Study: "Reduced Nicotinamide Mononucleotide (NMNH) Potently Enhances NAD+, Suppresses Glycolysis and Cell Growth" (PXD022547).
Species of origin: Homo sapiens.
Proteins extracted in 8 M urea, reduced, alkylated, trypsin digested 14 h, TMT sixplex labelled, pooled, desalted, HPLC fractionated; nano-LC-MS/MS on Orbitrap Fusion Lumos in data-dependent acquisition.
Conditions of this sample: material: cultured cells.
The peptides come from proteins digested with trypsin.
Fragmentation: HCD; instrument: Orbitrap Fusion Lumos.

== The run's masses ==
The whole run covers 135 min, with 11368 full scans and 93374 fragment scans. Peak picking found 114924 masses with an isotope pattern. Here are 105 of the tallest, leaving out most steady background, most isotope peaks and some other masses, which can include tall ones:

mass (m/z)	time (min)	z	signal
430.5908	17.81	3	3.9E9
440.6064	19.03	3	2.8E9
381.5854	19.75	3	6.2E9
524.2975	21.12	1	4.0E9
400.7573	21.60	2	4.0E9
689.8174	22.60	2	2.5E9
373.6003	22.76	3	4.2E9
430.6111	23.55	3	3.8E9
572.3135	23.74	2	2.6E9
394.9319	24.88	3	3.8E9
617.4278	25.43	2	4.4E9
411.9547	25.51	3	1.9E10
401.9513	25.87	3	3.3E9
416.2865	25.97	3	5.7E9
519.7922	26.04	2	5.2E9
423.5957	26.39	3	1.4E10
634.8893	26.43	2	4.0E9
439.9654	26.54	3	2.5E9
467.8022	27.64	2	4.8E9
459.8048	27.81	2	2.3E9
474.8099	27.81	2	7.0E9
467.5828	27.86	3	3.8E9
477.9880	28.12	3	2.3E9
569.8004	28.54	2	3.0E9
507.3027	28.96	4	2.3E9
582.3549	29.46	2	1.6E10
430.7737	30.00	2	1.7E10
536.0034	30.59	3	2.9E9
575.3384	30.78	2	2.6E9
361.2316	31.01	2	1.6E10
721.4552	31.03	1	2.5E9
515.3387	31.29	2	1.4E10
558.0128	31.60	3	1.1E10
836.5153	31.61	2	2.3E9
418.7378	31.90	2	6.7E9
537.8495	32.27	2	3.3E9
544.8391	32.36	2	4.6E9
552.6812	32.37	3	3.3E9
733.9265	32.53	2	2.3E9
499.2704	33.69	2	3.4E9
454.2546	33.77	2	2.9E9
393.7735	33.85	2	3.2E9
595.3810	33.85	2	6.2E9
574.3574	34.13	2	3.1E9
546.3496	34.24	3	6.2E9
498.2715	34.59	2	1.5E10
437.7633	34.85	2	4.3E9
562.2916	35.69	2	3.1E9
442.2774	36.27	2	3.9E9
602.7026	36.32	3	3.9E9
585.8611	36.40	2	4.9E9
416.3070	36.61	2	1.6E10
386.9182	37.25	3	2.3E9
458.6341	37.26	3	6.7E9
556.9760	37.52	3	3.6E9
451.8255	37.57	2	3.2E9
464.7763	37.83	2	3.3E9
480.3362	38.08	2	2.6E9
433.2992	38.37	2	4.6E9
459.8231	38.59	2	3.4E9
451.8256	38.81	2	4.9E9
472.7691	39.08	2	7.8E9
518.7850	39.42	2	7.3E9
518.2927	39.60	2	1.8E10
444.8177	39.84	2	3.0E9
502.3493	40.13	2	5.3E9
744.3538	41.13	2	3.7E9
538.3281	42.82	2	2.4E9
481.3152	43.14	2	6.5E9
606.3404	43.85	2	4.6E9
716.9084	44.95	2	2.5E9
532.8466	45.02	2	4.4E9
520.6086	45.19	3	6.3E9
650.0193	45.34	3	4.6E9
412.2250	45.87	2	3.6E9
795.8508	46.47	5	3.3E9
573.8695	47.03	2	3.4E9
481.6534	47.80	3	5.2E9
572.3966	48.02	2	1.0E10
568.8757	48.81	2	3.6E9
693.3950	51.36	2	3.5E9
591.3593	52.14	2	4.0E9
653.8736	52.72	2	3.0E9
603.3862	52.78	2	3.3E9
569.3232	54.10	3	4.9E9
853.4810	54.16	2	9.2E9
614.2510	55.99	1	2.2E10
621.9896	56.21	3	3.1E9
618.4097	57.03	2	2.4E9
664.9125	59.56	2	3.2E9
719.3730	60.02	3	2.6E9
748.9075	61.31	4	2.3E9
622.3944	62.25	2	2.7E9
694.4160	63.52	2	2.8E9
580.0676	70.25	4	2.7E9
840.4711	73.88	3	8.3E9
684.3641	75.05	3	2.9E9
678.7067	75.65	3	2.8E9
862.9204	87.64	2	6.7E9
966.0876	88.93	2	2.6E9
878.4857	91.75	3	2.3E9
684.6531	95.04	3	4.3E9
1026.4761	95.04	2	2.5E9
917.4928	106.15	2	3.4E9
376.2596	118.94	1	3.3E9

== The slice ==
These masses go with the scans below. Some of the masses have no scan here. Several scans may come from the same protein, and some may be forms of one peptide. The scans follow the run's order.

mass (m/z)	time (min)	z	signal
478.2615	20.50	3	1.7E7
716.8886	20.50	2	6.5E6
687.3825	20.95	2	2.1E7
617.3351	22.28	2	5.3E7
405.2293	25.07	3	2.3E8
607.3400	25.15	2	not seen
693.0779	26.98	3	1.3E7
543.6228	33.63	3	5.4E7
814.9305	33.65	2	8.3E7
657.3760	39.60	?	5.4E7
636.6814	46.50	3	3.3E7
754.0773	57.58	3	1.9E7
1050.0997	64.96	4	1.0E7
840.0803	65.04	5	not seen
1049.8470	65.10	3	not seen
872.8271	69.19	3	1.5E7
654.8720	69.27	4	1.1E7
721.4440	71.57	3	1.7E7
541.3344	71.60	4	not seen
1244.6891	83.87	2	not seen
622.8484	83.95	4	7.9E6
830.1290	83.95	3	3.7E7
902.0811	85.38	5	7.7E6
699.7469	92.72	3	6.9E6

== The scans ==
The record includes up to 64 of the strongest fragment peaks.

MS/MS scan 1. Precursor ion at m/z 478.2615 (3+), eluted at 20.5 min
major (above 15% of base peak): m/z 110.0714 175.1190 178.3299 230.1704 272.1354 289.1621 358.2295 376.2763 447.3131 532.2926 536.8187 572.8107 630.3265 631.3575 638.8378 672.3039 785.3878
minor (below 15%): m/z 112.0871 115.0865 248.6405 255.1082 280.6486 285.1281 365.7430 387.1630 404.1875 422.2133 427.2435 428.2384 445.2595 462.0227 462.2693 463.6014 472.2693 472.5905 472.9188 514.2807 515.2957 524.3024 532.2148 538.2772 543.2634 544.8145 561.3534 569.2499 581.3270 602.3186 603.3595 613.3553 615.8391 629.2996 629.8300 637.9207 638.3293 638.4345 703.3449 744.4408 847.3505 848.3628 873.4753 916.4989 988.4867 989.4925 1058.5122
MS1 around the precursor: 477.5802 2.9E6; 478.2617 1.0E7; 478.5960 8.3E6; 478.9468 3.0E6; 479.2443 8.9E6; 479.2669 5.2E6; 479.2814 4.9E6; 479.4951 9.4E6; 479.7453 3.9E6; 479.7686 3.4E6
Best candidate: [TMT6plex]-QSSVLERDNR (very high, 99%)
Explained peaks:
m/z 112.0871: immonium R-NH3
m/z 175.1190: y1
m/z 230.1704: cleaved tag
m/z 272.1354: y2-NH3
m/z 280.6486: y4^2
m/z 289.1621: y2
m/z 358.2295: b1
m/z 387.1630: y3-NH3
m/z 404.1875: y3
m/z 427.2435: b2-H2O
m/z 428.2384: b2-NH3
m/z 445.2595: b2
m/z 472.5905: precursor-NH3^3
m/z 514.2807: b3-H2O
m/z 515.2957: b7^2
m/z 532.2926: b3
m/z 538.2772: y9^2
m/z 543.2634: y4-NH3
m/z 572.8107: b8^2
m/z 613.3553: b4-H2O
m/z 629.8300: b9^2
m/z 631.3575: b4
m/z 672.3039: y5-NH3
m/z 744.4408: b5
m/z 785.3878: y6-NH3
m/z 873.4753: b6
m/z 1058.5122: y9-NH3

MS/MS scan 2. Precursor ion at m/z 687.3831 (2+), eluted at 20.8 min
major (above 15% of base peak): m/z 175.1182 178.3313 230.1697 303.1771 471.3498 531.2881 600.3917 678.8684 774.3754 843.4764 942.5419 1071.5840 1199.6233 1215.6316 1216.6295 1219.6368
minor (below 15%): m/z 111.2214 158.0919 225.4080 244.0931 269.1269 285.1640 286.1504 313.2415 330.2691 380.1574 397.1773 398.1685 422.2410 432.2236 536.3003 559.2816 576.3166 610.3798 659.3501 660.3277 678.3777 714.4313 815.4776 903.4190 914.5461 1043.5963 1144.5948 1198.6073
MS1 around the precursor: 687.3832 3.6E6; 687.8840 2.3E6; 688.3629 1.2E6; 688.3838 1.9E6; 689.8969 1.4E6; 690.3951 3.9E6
Best candidate: K[TMT6plex]LENEVEQR (moderate, 65%) / [TMT6plex]-KLENEVEQR (very low, 30%)
Same sequence; the site is what is uncertain.
Explained peaks (best match):
m/z 158.0919: y1-NH3
m/z 175.1182: y1
m/z 230.1697: cleaved tag
m/z 244.0931: internal EN
m/z 285.1640: y2-H2O
m/z 286.1504: y2-NH3
m/z 303.1771: y2
m/z 330.2691: a1
m/z 422.2410: b5^2
m/z 432.2236: y3
m/z 471.3498: b2
m/z 531.2881: y4
m/z 536.3003: b7^2
m/z 600.3917: b3
m/z 660.3277: y5
m/z 678.3777: precursor-H2O^2
m/z 678.8684: precursor-NH3^2
m/z 714.4313: b4
m/z 774.3754: y6
m/z 815.4776: a5
m/z 843.4764: b5
m/z 903.4190: y7
m/z 914.5461: a6
m/z 942.5419: b6
m/z 1043.5963: a7
m/z 1071.5840: b7
m/z 1199.6233: b8

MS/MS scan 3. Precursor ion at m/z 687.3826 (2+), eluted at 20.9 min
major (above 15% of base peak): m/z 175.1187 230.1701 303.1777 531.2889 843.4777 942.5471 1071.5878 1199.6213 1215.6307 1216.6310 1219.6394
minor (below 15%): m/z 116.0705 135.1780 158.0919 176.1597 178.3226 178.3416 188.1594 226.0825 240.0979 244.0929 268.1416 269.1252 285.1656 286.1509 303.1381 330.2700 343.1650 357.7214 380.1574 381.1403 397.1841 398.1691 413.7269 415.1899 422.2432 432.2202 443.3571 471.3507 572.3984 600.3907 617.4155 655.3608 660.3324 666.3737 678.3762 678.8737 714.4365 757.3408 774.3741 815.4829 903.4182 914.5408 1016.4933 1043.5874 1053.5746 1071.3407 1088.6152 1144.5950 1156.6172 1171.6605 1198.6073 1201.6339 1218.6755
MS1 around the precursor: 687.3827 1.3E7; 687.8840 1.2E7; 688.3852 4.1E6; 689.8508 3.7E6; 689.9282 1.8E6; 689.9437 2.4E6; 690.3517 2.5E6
Best candidate: K[TMT6plex]LENEVEQR (low, 60%) / [TMT6plex]-KLENEVEQR (low, 40%)
Same sequence; the site is what is uncertain.
Explained peaks (best match):
m/z 158.0919: y1-NH3
m/z 175.1187: y1
m/z 226.0825: internal EN-H2O
m/z 230.1701: cleaved tag
m/z 244.0929: internal EN
m/z 285.1656: y2-H2O
m/z 286.1509: y2-NH3
m/z 303.1777: y2
m/z 330.2700: a1
m/z 357.7214: b4^2
m/z 413.7269: b5-NH3^2
m/z 415.1899: y3-NH3
m/z 422.2432: b5^2
m/z 432.2202: y3
m/z 443.3571: a2
m/z 471.3507: b2
m/z 531.2889: y4
m/z 572.3984: a3
m/z 600.3907: b3
m/z 660.3324: y5
m/z 678.3762: precursor-H2O^2
m/z 678.8737: precursor-NH3^2
m/z 714.4365: b4
m/z 757.3408: y6-NH3
m/z 774.3741: y6
m/z 815.4829: a5
m/z 843.4777: b5
m/z 903.4182: y7
m/z 942.5471: b6
m/z 1016.4933: y8
m/z 1043.5874: a7
m/z 1053.5746: b7-H2O
m/z 1071.5878: b7

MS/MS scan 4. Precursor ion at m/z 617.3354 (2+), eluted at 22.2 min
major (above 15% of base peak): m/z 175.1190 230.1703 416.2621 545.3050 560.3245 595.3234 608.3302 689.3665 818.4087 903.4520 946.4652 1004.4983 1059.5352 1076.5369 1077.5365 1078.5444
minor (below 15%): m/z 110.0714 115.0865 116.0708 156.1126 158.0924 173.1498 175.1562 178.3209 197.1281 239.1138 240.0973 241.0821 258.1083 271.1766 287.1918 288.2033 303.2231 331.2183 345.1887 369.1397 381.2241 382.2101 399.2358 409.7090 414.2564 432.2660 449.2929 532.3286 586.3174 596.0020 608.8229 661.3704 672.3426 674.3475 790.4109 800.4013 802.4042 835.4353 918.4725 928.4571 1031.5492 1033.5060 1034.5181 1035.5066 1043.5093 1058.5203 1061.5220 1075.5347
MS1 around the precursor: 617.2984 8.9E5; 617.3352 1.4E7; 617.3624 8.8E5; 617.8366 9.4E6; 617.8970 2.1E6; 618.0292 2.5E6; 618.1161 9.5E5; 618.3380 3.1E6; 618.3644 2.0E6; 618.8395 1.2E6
Best candidate: [TMT6plex]-TTQEEQLR (very high, 99%)
Explained peaks:
m/z 158.0924: y1-NH3
m/z 175.1190: y1
m/z 230.1703: cleaved tag
m/z 240.0973: internal QE-H2O
m/z 258.1083: internal QE
m/z 271.1766: y2-NH3
m/z 288.2033: y2
m/z 303.2231: a1
m/z 331.2183: b1
m/z 399.2358: y3-NH3
m/z 414.2564: b2-H2O
m/z 416.2621: y3
m/z 432.2660: b2
m/z 532.3286: a3
m/z 545.3050: y4
m/z 560.3245: b3
m/z 608.3302: precursor-H2O^2
m/z 608.8229: precursor-NH3^2
m/z 661.3704: a4
m/z 672.3426: b4-NH3
m/z 674.3475: y5
m/z 689.3665: b4
m/z 790.4109: a5
m/z 800.4013: b5-H2O
m/z 802.4042: y6
m/z 818.4087: b5
m/z 903.4520: y7
m/z 918.4725: a6
m/z 928.4571: b6-H2O
m/z 946.4652: b6

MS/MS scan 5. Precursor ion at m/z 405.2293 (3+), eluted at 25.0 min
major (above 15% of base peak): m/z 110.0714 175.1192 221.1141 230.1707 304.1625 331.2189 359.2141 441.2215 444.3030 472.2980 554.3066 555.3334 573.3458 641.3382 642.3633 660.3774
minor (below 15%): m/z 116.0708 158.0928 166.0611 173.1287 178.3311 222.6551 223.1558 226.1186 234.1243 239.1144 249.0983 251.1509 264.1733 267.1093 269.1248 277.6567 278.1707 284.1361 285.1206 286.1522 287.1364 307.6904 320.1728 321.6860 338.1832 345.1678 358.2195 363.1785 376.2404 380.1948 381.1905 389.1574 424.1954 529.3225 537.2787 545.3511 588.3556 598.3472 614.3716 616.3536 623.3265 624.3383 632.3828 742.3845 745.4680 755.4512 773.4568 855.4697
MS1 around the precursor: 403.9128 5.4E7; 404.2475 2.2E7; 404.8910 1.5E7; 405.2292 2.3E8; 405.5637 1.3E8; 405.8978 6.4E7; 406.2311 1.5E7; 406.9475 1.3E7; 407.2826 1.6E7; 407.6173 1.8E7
Best candidate: [TMT6plex]-EITSLHER (very high, 99%)
Explained peaks:
m/z 110.0714: immonium H
m/z 158.0928: y1-NH3
m/z 175.1192: y1
m/z 221.1141: y3^2
m/z 223.1558: internal LH-CO
m/z 230.1707: cleaved tag
m/z 239.1144: internal HE-CO
m/z 249.0983: internal HE-H2O
m/z 251.1509: internal LH
m/z 267.1093: internal HE
m/z 277.6567: y4^2
m/z 286.1522: y2-H2O
m/z 287.1364: y2-NH3
m/z 304.1625: y2
m/z 320.1728: internal SLH-H2O
m/z 331.2189: a1
m/z 338.1832: internal SLH
m/z 359.2141: b1
m/z 380.1948: internal LHE
m/z 424.1954: y3-NH3
m/z 441.2215: y3
m/z 444.3030: a2
m/z 472.2980: b2
m/z 537.2787: y4-NH3
m/z 545.3511: a3
m/z 554.3066: y4
m/z 555.3334: b3-H2O
m/z 573.3458: b3
m/z 623.3265: y5-H2O
m/z 632.3828: a4
m/z 641.3382: y5
m/z 642.3633: b4-H2O
m/z 660.3774: b4
m/z 742.3845: y6
m/z 745.4680: a5
m/z 755.4512: b5-H2O
m/z 773.4568: b5
m/z 855.4697: y7

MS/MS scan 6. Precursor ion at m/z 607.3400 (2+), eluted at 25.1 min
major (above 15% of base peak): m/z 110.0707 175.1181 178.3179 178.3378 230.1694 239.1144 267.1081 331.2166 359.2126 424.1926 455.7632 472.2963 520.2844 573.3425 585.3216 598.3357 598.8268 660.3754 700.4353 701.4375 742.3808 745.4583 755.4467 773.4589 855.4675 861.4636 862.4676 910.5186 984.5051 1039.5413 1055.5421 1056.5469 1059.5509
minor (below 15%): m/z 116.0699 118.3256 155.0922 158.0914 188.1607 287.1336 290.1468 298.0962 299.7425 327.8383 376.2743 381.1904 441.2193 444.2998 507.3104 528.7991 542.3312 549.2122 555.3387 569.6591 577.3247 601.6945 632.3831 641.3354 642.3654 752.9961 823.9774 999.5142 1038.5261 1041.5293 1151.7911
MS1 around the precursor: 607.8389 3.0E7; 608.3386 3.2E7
The same neutral mass as scan 5, in a different charge state and at about the same time. The peaks in common include scan 5's b3, b4, b5, y1, y3, y5, y6 and y7.
Best candidate: [TMT6plex]-EITSLHER (very high, 99%)
Explained peaks:
m/z 110.0707: immonium H
m/z 158.0914: y1-NH3
m/z 175.1181: y1
m/z 230.1694: cleaved tag
m/z 239.1144: internal HE-CO
m/z 267.1081: internal HE
m/z 287.1336: y2-NH3
m/z 331.2166: a1
m/z 359.2126: b1
m/z 424.1926: y3-NH3
m/z 441.2193: y3
m/z 444.2998: a2
m/z 455.7632: b6^2
m/z 472.2963: b2
m/z 520.2844: b7^2
m/z 555.3387: b3-H2O
m/z 573.3425: b3
m/z 598.3357: precursor-H2O^2
m/z 598.8268: precursor-NH3^2
m/z 632.3831: a4
m/z 641.3354: y5
m/z 642.3654: b4-H2O
m/z 660.3754: b4
m/z 742.3808: y6
m/z 755.4467: b5-H2O
m/z 773.4589: b5
m/z 855.4675: y7
m/z 910.5186: b6

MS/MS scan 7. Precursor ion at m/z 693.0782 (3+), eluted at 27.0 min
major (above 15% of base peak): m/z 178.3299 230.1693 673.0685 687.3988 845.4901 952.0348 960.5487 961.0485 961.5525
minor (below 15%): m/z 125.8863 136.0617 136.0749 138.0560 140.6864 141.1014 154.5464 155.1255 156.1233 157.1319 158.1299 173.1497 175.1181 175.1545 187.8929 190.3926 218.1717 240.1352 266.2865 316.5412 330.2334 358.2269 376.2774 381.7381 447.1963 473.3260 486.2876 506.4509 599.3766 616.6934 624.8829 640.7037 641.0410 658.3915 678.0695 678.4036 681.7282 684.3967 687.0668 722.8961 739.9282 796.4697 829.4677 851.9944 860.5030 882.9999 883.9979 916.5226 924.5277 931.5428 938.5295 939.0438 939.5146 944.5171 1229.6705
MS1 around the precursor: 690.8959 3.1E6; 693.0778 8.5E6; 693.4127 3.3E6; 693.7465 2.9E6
Best candidate: [TMT6plex]-QQITEK[TMT6plex]EEK[TMT6plex]TR (very high, 99%)
Explained peaks:
m/z 175.1181: y1
m/z 230.1693: cleaved tag
m/z 330.2334: a1
m/z 358.2269: b1
m/z 381.7381: y4^2
m/z 486.2876: b2
m/z 599.3766: b3
m/z 624.8829: y6^2
m/z 658.3915: b7^2
m/z 687.0668: precursor-H2O^3
m/z 687.3988: precursor-NH3^3
m/z 722.8961: b8^2
m/z 739.9282: y8^2
m/z 796.4697: y9^2
m/z 829.4677: b5
m/z 851.9944: y10-NH3^2
m/z 860.5030: y10^2

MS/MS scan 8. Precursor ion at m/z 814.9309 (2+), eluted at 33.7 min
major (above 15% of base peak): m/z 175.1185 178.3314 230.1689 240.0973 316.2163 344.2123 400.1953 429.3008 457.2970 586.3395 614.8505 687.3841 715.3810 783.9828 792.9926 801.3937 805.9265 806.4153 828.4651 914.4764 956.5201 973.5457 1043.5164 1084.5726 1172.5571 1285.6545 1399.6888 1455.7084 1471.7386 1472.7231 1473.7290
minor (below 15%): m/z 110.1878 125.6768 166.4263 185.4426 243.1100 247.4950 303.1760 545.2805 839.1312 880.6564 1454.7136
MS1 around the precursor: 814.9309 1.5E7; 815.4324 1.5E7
Best candidate: [TMT6plex]-NIEELQQQNQR (very high, 99%)
Explained peaks:
m/z 175.1185: y1
m/z 230.1689: cleaved tag
m/z 243.1100: internal QN
m/z 303.1760: y2
m/z 316.2163: a1
m/z 344.2123: b1
m/z 400.1953: y3-NH3
m/z 429.3008: a2
m/z 457.2970: b2
m/z 545.2805: y4
m/z 586.3395: b3
m/z 687.3841: a4
m/z 715.3810: b4
m/z 801.3937: y6
m/z 805.9265: precursor-H2O^2
m/z 806.4153: precursor-NH3^2
m/z 828.4651: b5
m/z 914.4764: y7
m/z 956.5201: b6
m/z 1043.5164: y8
m/z 1084.5726: b7
m/z 1172.5571: y9
m/z 1285.6545: y10

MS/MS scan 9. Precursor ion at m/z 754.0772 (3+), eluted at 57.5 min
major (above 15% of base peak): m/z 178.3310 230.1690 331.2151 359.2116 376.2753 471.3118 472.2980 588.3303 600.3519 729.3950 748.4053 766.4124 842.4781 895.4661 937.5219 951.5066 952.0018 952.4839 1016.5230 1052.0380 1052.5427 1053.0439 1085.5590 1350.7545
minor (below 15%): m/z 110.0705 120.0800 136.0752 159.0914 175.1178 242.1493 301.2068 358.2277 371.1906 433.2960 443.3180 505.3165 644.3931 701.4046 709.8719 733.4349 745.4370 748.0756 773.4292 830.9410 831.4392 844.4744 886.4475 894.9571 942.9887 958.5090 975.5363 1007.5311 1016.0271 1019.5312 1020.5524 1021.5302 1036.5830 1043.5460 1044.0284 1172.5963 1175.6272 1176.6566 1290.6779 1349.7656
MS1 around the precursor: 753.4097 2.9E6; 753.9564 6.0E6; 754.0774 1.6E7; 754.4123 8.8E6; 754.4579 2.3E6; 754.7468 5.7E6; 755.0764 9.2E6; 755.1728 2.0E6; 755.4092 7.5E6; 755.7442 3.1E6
Best candidate: [TMT6plex]-ELQELQDSLNAEREK[TMT6plex] (very high, 99%)
Explained peaks:
m/z 230.1690: cleaved tag
m/z 242.1493: internal LQ
m/z 331.2151: y3^2
m/z 359.2116: b1
m/z 371.1906: internal LQE
m/z 376.2753: y1
m/z 472.2980: b2
m/z 505.3165: y2
m/z 588.3303: y8^2
m/z 600.3519: b3
m/z 644.3931: y3-NH3
m/z 701.4046: a4
m/z 709.8719: y10^2
m/z 729.3950: b4
m/z 748.0756: precursor-H2O^3
m/z 748.4053: precursor-NH3^3
m/z 766.4124: y11^2
m/z 773.4292: y4-NH3
m/z 830.9410: y12^2
m/z 831.4392: y12^2+i
m/z 842.4781: b5
m/z 844.4744: y5-NH3
m/z 886.4475: y13-NH3^2
m/z 894.9571: y13^2
m/z 895.4661: y13^2+i
m/z 951.5066: y14^2
m/z 958.5090: y6-NH3
m/z 975.5363: y6
m/z 1085.5590: b7
m/z 1172.5963: b8
m/z 1290.6779: y9

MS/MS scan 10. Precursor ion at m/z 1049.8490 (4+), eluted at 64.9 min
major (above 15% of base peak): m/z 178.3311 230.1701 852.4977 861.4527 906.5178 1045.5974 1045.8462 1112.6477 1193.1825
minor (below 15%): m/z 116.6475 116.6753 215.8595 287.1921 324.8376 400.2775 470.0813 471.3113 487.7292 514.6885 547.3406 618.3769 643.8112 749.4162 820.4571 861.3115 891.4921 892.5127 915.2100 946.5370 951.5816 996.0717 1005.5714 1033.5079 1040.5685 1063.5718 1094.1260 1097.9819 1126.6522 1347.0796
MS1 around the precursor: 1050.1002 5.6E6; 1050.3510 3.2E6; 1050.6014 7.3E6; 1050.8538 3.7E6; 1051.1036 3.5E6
Best candidate: [TMT6plex]-GIASTSDPPTANIK[TMT6plex]PTPVVSTPSK[TMT6plex]VTAAAMAGNK[TMT6plex] (high, 90%)
Explained peaks:
m/z 230.1701: cleaved tag
m/z 287.1921: b1
m/z 400.2775: b2
m/z 471.3113: b3
m/z 547.3406: y3
m/z 618.3769: y4
m/z 749.4162: y5
m/z 820.4571: y6
m/z 852.4977: y13^2
m/z 861.4527: b7
m/z 891.4921: y7
m/z 906.5178: b14^2
m/z 946.5370: y15^2
m/z 996.0717: y16^2
m/z 1005.5714: b16^2
m/z 1045.5974: y17^2
m/z 1063.5718: y9
m/z 1094.1260: y18^2
m/z 1112.6477: y27^3
m/z 1193.1825: y20^2

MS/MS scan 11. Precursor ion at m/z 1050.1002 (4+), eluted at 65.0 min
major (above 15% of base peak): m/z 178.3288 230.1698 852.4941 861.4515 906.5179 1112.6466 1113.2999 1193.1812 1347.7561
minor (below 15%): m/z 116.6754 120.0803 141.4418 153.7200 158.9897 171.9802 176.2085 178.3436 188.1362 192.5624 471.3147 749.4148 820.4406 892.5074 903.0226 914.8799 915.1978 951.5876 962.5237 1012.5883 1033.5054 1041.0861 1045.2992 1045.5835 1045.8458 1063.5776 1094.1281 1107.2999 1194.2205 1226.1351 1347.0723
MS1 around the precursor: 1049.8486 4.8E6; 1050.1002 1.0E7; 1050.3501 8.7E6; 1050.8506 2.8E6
Best candidate: [TMT6plex]-GIASTSDPPTANIK[TMT6plex]PTPVVSTPSK[TMT6plex]VTAAAMAGNK[TMT6plex] with an M+1 precursor (high, 90%)
Explained peaks:
m/z 230.1698: cleaved tag
m/z 471.3147: b3
m/z 749.4148: y5
m/z 820.4406: y6
m/z 852.4941: y13^2
m/z 861.4515: b7
m/z 903.0226: y14^2
m/z 906.5179: b14^2
m/z 914.8799: y21^3
m/z 962.5237: y8
m/z 1045.5835: precursor-NH3^4
m/z 1063.5776: y9
m/z 1094.1281: y18^2
m/z 1112.6466: y27^3
m/z 1193.1812: y20^2

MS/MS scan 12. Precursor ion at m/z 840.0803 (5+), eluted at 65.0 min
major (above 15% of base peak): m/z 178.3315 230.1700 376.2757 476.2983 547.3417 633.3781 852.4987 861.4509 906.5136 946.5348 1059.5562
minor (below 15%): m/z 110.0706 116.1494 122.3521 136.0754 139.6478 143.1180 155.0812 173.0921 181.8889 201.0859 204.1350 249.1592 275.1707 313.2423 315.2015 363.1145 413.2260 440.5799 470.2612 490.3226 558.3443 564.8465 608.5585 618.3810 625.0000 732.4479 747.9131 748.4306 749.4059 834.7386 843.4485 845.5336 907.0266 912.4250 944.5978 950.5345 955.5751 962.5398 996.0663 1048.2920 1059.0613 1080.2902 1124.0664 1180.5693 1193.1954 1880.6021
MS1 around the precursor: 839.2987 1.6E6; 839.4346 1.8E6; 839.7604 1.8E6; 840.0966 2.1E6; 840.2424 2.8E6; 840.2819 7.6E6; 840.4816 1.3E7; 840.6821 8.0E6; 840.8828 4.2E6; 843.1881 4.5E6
The same neutral mass as scan 10, in a different charge state and at about the same time. Shared peaks include that scan's b14^2, y3, y4, y5, y13^2, y15^2, y16^2 and y20^2.
Best candidate: [TMT6plex]-GIASTSDPPTANIK[TMT6plex]PTPVVSTPSK[TMT6plex]VTAAAMAGNK[TMT6plex] (high, 90%)
Explained peaks:
m/z 155.0812: internal TA-H2O
m/z 173.0921: internal TA
m/z 230.1700: cleaved tag
m/z 376.2757: y1
m/z 490.3226: y2
m/z 547.3417: y3
m/z 558.3443: b4
m/z 618.3810: y4
m/z 749.4059: y5
m/z 843.4485: b7-H2O
m/z 852.4987: y13^2
m/z 861.4509: b7
m/z 906.5136: b14^2
m/z 946.5348: y15^2
m/z 962.5398: y8
m/z 996.0663: y16^2
m/z 1080.2902: y26^3
m/z 1193.1954: y20^2

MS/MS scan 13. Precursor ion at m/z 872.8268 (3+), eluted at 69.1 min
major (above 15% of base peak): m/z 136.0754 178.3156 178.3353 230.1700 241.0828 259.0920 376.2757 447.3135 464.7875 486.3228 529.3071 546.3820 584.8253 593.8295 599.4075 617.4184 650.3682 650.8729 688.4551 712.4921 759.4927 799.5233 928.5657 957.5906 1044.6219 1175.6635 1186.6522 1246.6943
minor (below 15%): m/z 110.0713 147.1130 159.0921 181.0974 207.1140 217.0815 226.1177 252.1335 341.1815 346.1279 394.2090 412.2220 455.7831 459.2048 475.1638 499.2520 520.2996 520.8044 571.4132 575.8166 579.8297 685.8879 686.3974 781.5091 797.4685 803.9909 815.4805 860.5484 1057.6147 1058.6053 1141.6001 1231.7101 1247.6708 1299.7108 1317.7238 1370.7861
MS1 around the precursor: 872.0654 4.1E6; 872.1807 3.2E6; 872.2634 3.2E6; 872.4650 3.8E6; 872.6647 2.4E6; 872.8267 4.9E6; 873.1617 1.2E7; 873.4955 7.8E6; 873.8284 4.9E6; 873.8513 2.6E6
Best candidate: [TMT6plex]-KGAILSEEELAAMSPTAAAVAK[TMT6plex] (low, 55%) / K[TMT6plex]GAILSEEELAAMSPTAAAVAK[TMT6plex] (low, 45%)
Same sequence; the site is what is uncertain.
Explained peaks (best match):
m/z 217.0815: internal SE
m/z 230.1700: cleaved tag
m/z 241.0828: internal EE-H2O
m/z 259.0920: internal EE
m/z 341.1815: internal PTAA
m/z 376.2757: y1
m/z 412.2220: internal PTAAA
m/z 447.3135: y2
m/z 455.7831: b7-H2O^2
m/z 459.2048: internal LSEE
m/z 464.7875: b7^2
m/z 475.1638: internal SEEE
m/z 486.3228: b3
m/z 520.2996: b8-H2O^2
m/z 520.8044: b8-H2O^2+i
m/z 529.3071: b8^2
m/z 546.3820: y3
m/z 571.4132: a4
m/z 579.8297: y10-NH3^2
m/z 584.8253: b9-H2O^2
m/z 593.8295: b9^2
m/z 599.4075: b4
m/z 617.4184: y4
m/z 650.3682: b10^2
m/z 650.8729: b10^2+i
m/z 685.8879: b11^2
m/z 688.4551: y5
m/z 712.4921: b5
m/z 759.4927: y6
m/z 781.5091: b6-H2O
m/z 799.5233: b6
m/z 860.5484: y7
m/z 928.5657: b7
m/z 957.5906: y8
m/z 1044.6219: y9
m/z 1057.6147: b8
m/z 1175.6635: y10
m/z 1186.6522: b9
m/z 1246.6943: y11
m/z 1370.7861: b11

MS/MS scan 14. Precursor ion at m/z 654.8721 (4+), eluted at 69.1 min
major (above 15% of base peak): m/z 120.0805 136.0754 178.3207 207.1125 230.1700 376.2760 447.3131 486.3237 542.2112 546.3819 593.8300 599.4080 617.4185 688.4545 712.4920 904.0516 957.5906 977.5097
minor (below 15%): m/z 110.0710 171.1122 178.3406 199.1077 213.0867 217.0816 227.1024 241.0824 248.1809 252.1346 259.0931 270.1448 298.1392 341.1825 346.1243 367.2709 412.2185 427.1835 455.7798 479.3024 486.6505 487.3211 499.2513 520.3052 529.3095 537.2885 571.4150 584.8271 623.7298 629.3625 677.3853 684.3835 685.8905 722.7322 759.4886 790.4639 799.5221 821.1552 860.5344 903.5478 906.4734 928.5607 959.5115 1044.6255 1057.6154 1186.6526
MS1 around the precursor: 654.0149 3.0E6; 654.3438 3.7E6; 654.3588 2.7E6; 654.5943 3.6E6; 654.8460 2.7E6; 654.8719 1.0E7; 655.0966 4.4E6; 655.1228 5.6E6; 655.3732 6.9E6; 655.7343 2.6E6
Best candidate: K[TMT6plex]GAILSEEELAAMSPTAAAVAK[TMT6plex] (high, 90%) / [TMT6plex]-KGAILSEEELAAMSPTAAAVAK[TMT6plex] (very low, 5%)
Same sequence; the site is what is uncertain.
Explained peaks (best match):
m/z 171.1122: internal AV
m/z 199.1077: internal PT
m/z 217.0816: internal SE
m/z 230.1700: cleaved tag
m/z 241.0824: internal EE-H2O
m/z 252.1346: internal PTA-H2O
m/z 259.0931: internal EE
m/z 270.1448: internal PTA
m/z 341.1825: internal PTAA
m/z 346.1243: internal SEE
m/z 376.2760: y1
m/z 412.2185: internal PTAAA
m/z 447.3131: y2
m/z 455.7798: b7-H2O^2
m/z 479.3024: y8^2
m/z 486.3237: b3
m/z 520.3052: b8-H2O^2
m/z 529.3095: b8^2
m/z 546.3819: y3
m/z 571.4150: a4
m/z 584.8271: b9-H2O^2
m/z 593.8300: b9^2
m/z 599.4080: b4
m/z 617.4185: y4
m/z 685.8905: b11^2
m/z 688.4545: y5
m/z 712.4920: b5
m/z 759.4886: y6
m/z 799.5221: b6
m/z 860.5344: y7
m/z 928.5607: b7
m/z 957.5906: y8
m/z 1044.6255: y9
m/z 1057.6154: b8
m/z 1186.6526: b9

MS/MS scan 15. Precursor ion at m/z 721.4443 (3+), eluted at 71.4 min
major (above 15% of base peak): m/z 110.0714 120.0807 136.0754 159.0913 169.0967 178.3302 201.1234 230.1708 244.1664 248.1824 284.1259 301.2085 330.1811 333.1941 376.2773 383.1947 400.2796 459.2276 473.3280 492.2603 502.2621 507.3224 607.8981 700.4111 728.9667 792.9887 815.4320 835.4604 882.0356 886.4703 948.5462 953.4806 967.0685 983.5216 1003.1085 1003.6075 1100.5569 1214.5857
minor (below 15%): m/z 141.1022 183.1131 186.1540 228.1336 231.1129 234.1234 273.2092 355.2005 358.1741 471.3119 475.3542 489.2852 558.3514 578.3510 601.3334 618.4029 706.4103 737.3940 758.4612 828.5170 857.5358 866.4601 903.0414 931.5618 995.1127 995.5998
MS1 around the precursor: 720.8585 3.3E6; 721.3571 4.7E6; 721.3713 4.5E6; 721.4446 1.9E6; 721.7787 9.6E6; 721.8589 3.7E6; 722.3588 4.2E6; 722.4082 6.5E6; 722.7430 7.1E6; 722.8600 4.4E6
Best candidate: [TMT6plex]-AVASLSVK[TMT6plex]LEQAMK[TMT6plex] (very high, 99%)
Explained peaks:
m/z 230.1708: cleaved tag
m/z 273.2092: a1
m/z 301.2085: b1
m/z 376.2773: y1
m/z 400.2796: b2
m/z 471.3119: b3
m/z 507.3224: y2
m/z 558.3514: b4
m/z 578.3510: y3
m/z 607.8981: b8^2
m/z 706.4103: y4
m/z 728.9667: b10^2
m/z 758.4612: b6
m/z 792.9887: b11^2
m/z 828.5170: b12^2
m/z 835.4604: y5
m/z 857.5358: b7
m/z 882.0356: y12^2
m/z 931.5618: y13^2
m/z 948.5462: y6

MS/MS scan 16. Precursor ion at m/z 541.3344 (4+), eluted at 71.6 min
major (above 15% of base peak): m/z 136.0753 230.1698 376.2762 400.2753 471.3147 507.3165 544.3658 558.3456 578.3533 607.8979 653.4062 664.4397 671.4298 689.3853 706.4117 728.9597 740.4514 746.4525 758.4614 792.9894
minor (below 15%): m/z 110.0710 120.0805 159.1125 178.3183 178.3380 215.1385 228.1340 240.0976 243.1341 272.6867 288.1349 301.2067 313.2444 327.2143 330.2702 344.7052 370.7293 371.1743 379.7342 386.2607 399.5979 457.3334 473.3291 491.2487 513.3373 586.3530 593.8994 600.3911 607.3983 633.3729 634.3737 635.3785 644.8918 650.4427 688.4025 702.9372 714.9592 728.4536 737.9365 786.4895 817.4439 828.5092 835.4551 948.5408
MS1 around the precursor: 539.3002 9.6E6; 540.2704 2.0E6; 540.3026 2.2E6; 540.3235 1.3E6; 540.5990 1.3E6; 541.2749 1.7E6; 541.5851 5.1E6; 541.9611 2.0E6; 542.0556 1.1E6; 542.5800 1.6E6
The same neutral mass as scan 15, at another charge and at about the same time. The peaks in common include that scan's b11^2, b12^2, y1, y2, y3, y4, y5 and y6.
Best candidate: [TMT6plex]-AVASLSVK[TMT6plex]LEQAMK[TMT6plex] (very high, 99%)
Explained peaks:
m/z 215.1385: internal LE-CO
m/z 230.1698: cleaved tag
m/z 243.1341: internal LE
m/z 301.2067: b1
m/z 376.2762: y1
m/z 400.2753: b2
m/z 457.3334: internal VK[TMT6plex]
m/z 471.3147: b3
m/z 507.3165: y2
m/z 544.3658: internal SVK[TMT6plex]
m/z 558.3456: b4
m/z 578.3533: y3
m/z 600.3911: internal K[TMT6plex]LE
m/z 607.8979: b8^2
m/z 644.8918: y7-NH3^2
m/z 653.4062: y7^2
m/z 664.4397: b9^2
m/z 671.4298: b5
m/z 688.4025: y4-H2O
m/z 689.3853: y4-NH3
m/z 702.9372: y8^2
m/z 706.4117: y4
m/z 728.4536: internal K[TMT6plex]LEQ
m/z 728.9597: b10^2
m/z 737.9365: y9-NH3^2
m/z 740.4514: b6-H2O
m/z 746.4525: y9^2
m/z 758.4614: b6
m/z 792.9894: b11^2
m/z 817.4439: y5-H2O
m/z 828.5092: b12^2
m/z 835.4551: y5
m/z 948.5408: y6

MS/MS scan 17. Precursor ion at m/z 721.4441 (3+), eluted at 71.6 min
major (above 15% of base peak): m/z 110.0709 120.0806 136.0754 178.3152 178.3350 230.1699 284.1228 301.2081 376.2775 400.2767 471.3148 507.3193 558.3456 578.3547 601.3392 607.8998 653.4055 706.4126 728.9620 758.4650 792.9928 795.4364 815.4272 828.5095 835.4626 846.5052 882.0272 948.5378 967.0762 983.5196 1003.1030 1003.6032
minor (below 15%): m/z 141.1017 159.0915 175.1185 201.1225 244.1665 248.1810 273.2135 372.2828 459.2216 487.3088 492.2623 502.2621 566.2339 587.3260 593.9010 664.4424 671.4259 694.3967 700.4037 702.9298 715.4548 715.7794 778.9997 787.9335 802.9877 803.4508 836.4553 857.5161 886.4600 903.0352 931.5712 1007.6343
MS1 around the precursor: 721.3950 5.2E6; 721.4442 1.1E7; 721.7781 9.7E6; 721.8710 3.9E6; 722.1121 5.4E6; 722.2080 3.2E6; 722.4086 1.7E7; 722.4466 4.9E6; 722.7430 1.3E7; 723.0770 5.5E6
Same precursor as scan 15 and at about the same time. The peaks in common include scan 15's y1, y2, y3, y4, y5, y6, y12^2 and y13^2.
Best candidate: [TMT6plex]-AVASLSVK[TMT6plex]LEQAMK[TMT6plex] (very high, 99%)
Explained peaks:
m/z 201.1225: internal SL
m/z 230.1699: cleaved tag
m/z 273.2135: a1
m/z 301.2081: b1
m/z 372.2828: a2
m/z 376.2775: y1
m/z 400.2767: b2
m/z 471.3148: b3
m/z 507.3193: y2
m/z 558.3456: b4
m/z 578.3547: y3
m/z 607.8998: b8^2
m/z 653.4055: y7^2
m/z 664.4424: b9^2
m/z 671.4259: b5
m/z 702.9298: y8^2
m/z 706.4126: y4
m/z 715.4548: precursor-H2O^3
m/z 715.7794: precursor-NH3^3
m/z 728.9620: b10^2
m/z 758.4650: b6
m/z 792.9928: b11^2
m/z 802.9877: y10^2
m/z 828.5095: b12^2
m/z 835.4626: y5
m/z 846.5052: y11^2
m/z 882.0272: y12^2
m/z 931.5712: y13^2
m/z 948.5378: y6

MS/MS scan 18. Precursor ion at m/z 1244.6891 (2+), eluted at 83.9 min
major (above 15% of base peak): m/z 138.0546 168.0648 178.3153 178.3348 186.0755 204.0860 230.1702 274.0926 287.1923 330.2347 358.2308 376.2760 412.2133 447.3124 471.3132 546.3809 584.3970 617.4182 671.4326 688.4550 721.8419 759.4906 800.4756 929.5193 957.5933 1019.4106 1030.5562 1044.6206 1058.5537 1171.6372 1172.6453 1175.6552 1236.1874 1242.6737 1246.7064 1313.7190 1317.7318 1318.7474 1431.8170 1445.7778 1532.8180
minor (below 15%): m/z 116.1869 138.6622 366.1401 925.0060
Relative to scan 14, the neutral mass is about 128.10 Da lighter. The peaks in common include scan 14's y1, y2, y3, y4, y5, y6, y8 and y9. Shifted by that mass: scan 14's b3 to 358.2308 (b2 here), b4 to 471.3132 (b3 here), b5 to 584.3970 (b4 here), b6 to 671.4326 (b5 here), b7 to 800.4756 (b6 here).
Best candidate: [TMT6plex]-GAILSEEELAAMSPTAAAVAK[TMT6plex] (very high, 99%)
Explained peaks:
m/z 230.1702: cleaved tag
m/z 287.1923: b1
m/z 330.2347: a2
m/z 358.2308: b2
m/z 376.2760: y1
m/z 447.3124: y2
m/z 471.3132: b3
m/z 546.3809: y3
m/z 584.3970: b4
m/z 617.4182: y4
m/z 671.4326: b5
m/z 688.4550: y5
m/z 759.4906: y6
m/z 800.4756: b6
m/z 929.5193: b7
m/z 957.5933: y8
m/z 1030.5562: a8
m/z 1044.6206: y9
m/z 1058.5537: b8
m/z 1171.6372: b9
m/z 1172.6453: b9+i
m/z 1175.6552: y10
m/z 1236.1874: precursor-NH3^2
m/z 1242.6737: b10
m/z 1246.7064: y11
m/z 1313.7190: b11
m/z 1317.7318: y12

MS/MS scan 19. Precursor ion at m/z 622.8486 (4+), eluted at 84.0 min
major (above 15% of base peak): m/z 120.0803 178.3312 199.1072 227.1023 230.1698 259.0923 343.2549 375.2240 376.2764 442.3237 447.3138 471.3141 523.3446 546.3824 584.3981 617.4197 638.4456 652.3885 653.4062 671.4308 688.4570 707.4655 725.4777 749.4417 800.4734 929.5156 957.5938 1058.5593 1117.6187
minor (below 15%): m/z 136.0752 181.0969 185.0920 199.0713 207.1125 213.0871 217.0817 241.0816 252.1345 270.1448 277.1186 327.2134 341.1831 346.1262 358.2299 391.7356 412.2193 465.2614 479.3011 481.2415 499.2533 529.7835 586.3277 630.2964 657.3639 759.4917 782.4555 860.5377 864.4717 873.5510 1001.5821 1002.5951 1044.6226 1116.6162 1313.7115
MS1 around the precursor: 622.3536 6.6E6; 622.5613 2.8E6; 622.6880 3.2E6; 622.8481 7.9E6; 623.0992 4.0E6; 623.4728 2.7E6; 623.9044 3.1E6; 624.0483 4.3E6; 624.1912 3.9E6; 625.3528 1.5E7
Same neutral mass as scan 18, in a different charge state and at about the same time. The peaks in common include scan 18's y1, y2, y3, y4, y5, y6, y8 and y9.
Best candidate: [TMT6plex]-GAILSEEELAAMSPTAAAVAK[TMT6plex] (very high, 99%)
Explained peaks:
m/z 181.0969: internal PT-H2O
m/z 185.0920: internal SP
m/z 199.0713: internal SE-H2O
m/z 199.1072: internal PT
m/z 217.0817: internal SE
m/z 230.1698: cleaved tag
m/z 241.0816: internal EE-H2O
m/z 252.1345: internal PTA-H2O
m/z 259.0923: internal EE
m/z 270.1448: internal PTA
m/z 341.1831: internal PTAA
m/z 346.1262: internal SEE
m/z 358.2299: b2
m/z 376.2764: y1
m/z 412.2193: internal PTAAA
m/z 447.3138: y2
m/z 471.3141: b3
m/z 479.3011: y8^2
m/z 546.3824: y3
m/z 584.3981: b4
m/z 617.4197: y4
m/z 671.4308: b5
m/z 688.4570: y5
m/z 759.4917: y6
m/z 782.4555: b6-H2O
m/z 800.4734: b6
m/z 860.5377: y7
m/z 929.5156: b7
m/z 957.5938: y8
m/z 1044.6226: y9
m/z 1058.5593: b8
m/z 1313.7115: b11

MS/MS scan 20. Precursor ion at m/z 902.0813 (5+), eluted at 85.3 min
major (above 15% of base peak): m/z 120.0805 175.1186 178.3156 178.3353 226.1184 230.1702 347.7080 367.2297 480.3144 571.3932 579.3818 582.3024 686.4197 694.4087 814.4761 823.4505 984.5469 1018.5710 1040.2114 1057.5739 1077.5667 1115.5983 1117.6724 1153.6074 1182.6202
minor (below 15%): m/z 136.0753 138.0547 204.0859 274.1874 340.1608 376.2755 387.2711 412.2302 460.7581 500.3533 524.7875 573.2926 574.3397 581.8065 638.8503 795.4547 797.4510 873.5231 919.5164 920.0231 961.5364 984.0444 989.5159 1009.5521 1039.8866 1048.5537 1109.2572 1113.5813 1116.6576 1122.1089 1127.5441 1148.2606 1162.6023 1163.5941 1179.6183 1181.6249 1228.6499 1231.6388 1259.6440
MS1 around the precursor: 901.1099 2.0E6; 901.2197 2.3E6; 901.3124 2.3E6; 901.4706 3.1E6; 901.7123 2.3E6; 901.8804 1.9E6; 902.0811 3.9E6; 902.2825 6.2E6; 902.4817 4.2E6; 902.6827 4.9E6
Best candidate: not identified

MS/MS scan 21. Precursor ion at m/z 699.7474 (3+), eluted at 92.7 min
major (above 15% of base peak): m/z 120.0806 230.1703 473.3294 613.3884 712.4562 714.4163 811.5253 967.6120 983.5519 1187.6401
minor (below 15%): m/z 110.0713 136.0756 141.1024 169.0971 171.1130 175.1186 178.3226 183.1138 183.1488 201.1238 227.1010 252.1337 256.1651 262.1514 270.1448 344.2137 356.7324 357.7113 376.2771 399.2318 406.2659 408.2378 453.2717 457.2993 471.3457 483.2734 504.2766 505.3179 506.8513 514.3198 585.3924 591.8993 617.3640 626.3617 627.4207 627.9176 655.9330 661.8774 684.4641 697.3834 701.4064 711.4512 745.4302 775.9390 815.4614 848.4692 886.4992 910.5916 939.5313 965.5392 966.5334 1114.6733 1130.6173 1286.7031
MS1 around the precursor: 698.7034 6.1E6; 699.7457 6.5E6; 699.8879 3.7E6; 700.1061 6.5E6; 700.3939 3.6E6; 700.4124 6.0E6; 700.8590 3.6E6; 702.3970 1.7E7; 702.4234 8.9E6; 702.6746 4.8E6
Best candidate: [TMT6plex]-NIGVVVVGFPATPIIESR (very high, 99%)
Explained peaks:
m/z 120.0806: immonium F
m/z 141.1024: internal PA-CO
m/z 169.0971: internal PA
m/z 171.1130: internal IG
m/z 175.1186: y1
m/z 230.1703: cleaved tag
m/z 252.1337: internal PAT-H2O
m/z 256.1651: internal GVV
m/z 262.1514: y2
m/z 270.1448: internal PAT
m/z 344.2137: b1
m/z 357.7113: y6^2
m/z 399.2318: y7-H2O^2
m/z 408.2378: y7^2
m/z 453.2717: internal PIIE
m/z 457.2993: b2
m/z 483.2734: y9-H2O^2
m/z 504.2766: y4
m/z 514.3198: b3
m/z 585.3924: a4
m/z 613.3884: b4
m/z 617.3640: y5
m/z 684.4641: a5
m/z 697.3834: y6-NH3
m/z 712.4562: b5
m/z 714.4163: y6
m/z 811.5253: b6
m/z 815.4614: y7
m/z 886.4992: y8
m/z 910.5916: b7
m/z 965.5392: y9-H2O
m/z 966.5334: y9-NH3
m/z 967.6120: b8
m/z 983.5519: y9
m/z 1114.6733: b9
m/z 1130.6173: y10
m/z 1187.6401: y11
m/z 1286.7031: y12

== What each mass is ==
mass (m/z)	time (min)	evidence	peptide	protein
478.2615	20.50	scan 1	[TMT6plex]-QSSVLERDNR	TPR
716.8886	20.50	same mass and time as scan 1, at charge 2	[TMT6plex]-QSSVLERDNR	TPR
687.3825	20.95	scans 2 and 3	K[TMT6plex]LENEVEQR (site uncertain)	TPR
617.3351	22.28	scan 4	[TMT6plex]-TTQEEQLR	TPR
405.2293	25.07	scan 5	[TMT6plex]-EITSLHER	TPR
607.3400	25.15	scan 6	[TMT6plex]-EITSLHER	TPR
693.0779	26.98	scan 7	[TMT6plex]-QQITEK[TMT6plex]EEK[TMT6plex]TR	TPR
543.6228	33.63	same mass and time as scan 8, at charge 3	[TMT6plex]-NIEELQQQNQR	TPR
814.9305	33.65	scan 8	[TMT6plex]-NIEELQQQNQR	TPR
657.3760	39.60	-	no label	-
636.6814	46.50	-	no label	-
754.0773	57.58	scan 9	[TMT6plex]-ELQELQDSLNAEREK[TMT6plex]	TPR
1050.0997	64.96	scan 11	[TMT6plex]-GIASTSDPPTANIK[TMT6plex]PTPVVSTPSK[TMT6plex]VTAAAMAGNK[TMT6plex] with an M+1 precursor	TPR
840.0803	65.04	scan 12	[TMT6plex]-GIASTSDPPTANIK[TMT6plex]PTPVVSTPSK[TMT6plex]VTAAAMAGNK[TMT6plex]	TPR
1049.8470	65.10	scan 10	[TMT6plex]-GIASTSDPPTANIK[TMT6plex]PTPVVSTPSK[TMT6plex]VTAAAMAGNK[TMT6plex]	TPR
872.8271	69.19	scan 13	[TMT6plex]-KGAILSEEELAAMSPTAAAVAK[TMT6plex] (site uncertain)	TPR
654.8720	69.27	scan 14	K[TMT6plex]GAILSEEELAAMSPTAAAVAK[TMT6plex] (site uncertain)	TPR
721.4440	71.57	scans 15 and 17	[TMT6plex]-AVASLSVK[TMT6plex]LEQAMK[TMT6plex]	TPR
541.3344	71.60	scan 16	[TMT6plex]-AVASLSVK[TMT6plex]LEQAMK[TMT6plex]	TPR
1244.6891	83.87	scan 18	[TMT6plex]-GAILSEEELAAMSPTAAAVAK[TMT6plex]	TPR
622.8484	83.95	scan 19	[TMT6plex]-GAILSEEELAAMSPTAAAVAK[TMT6plex]	TPR
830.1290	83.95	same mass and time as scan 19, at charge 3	[TMT6plex]-GAILSEEELAAMSPTAAAVAK[TMT6plex]	TPR
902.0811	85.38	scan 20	no label	-
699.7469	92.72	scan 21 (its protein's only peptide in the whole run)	[TMT6plex]-NIGVVVVGFPATPIIESR	SPTLC2 (rests on one peptide)

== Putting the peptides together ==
- Scans 1, 2, 3, 4, 5, 6, 7, 8, 9, 10, 11, 12, 13, 14, 15, 16, 17, 18 and 19: 11 peptides of Nucleoprotein TPR (TPR, P12270). These scans cover residues 366-387, 450-463, 478-487, 542-552, 738-745, 854-862, 1234-1248, 1536-1554 and 1657-1690 of its 2363 residues.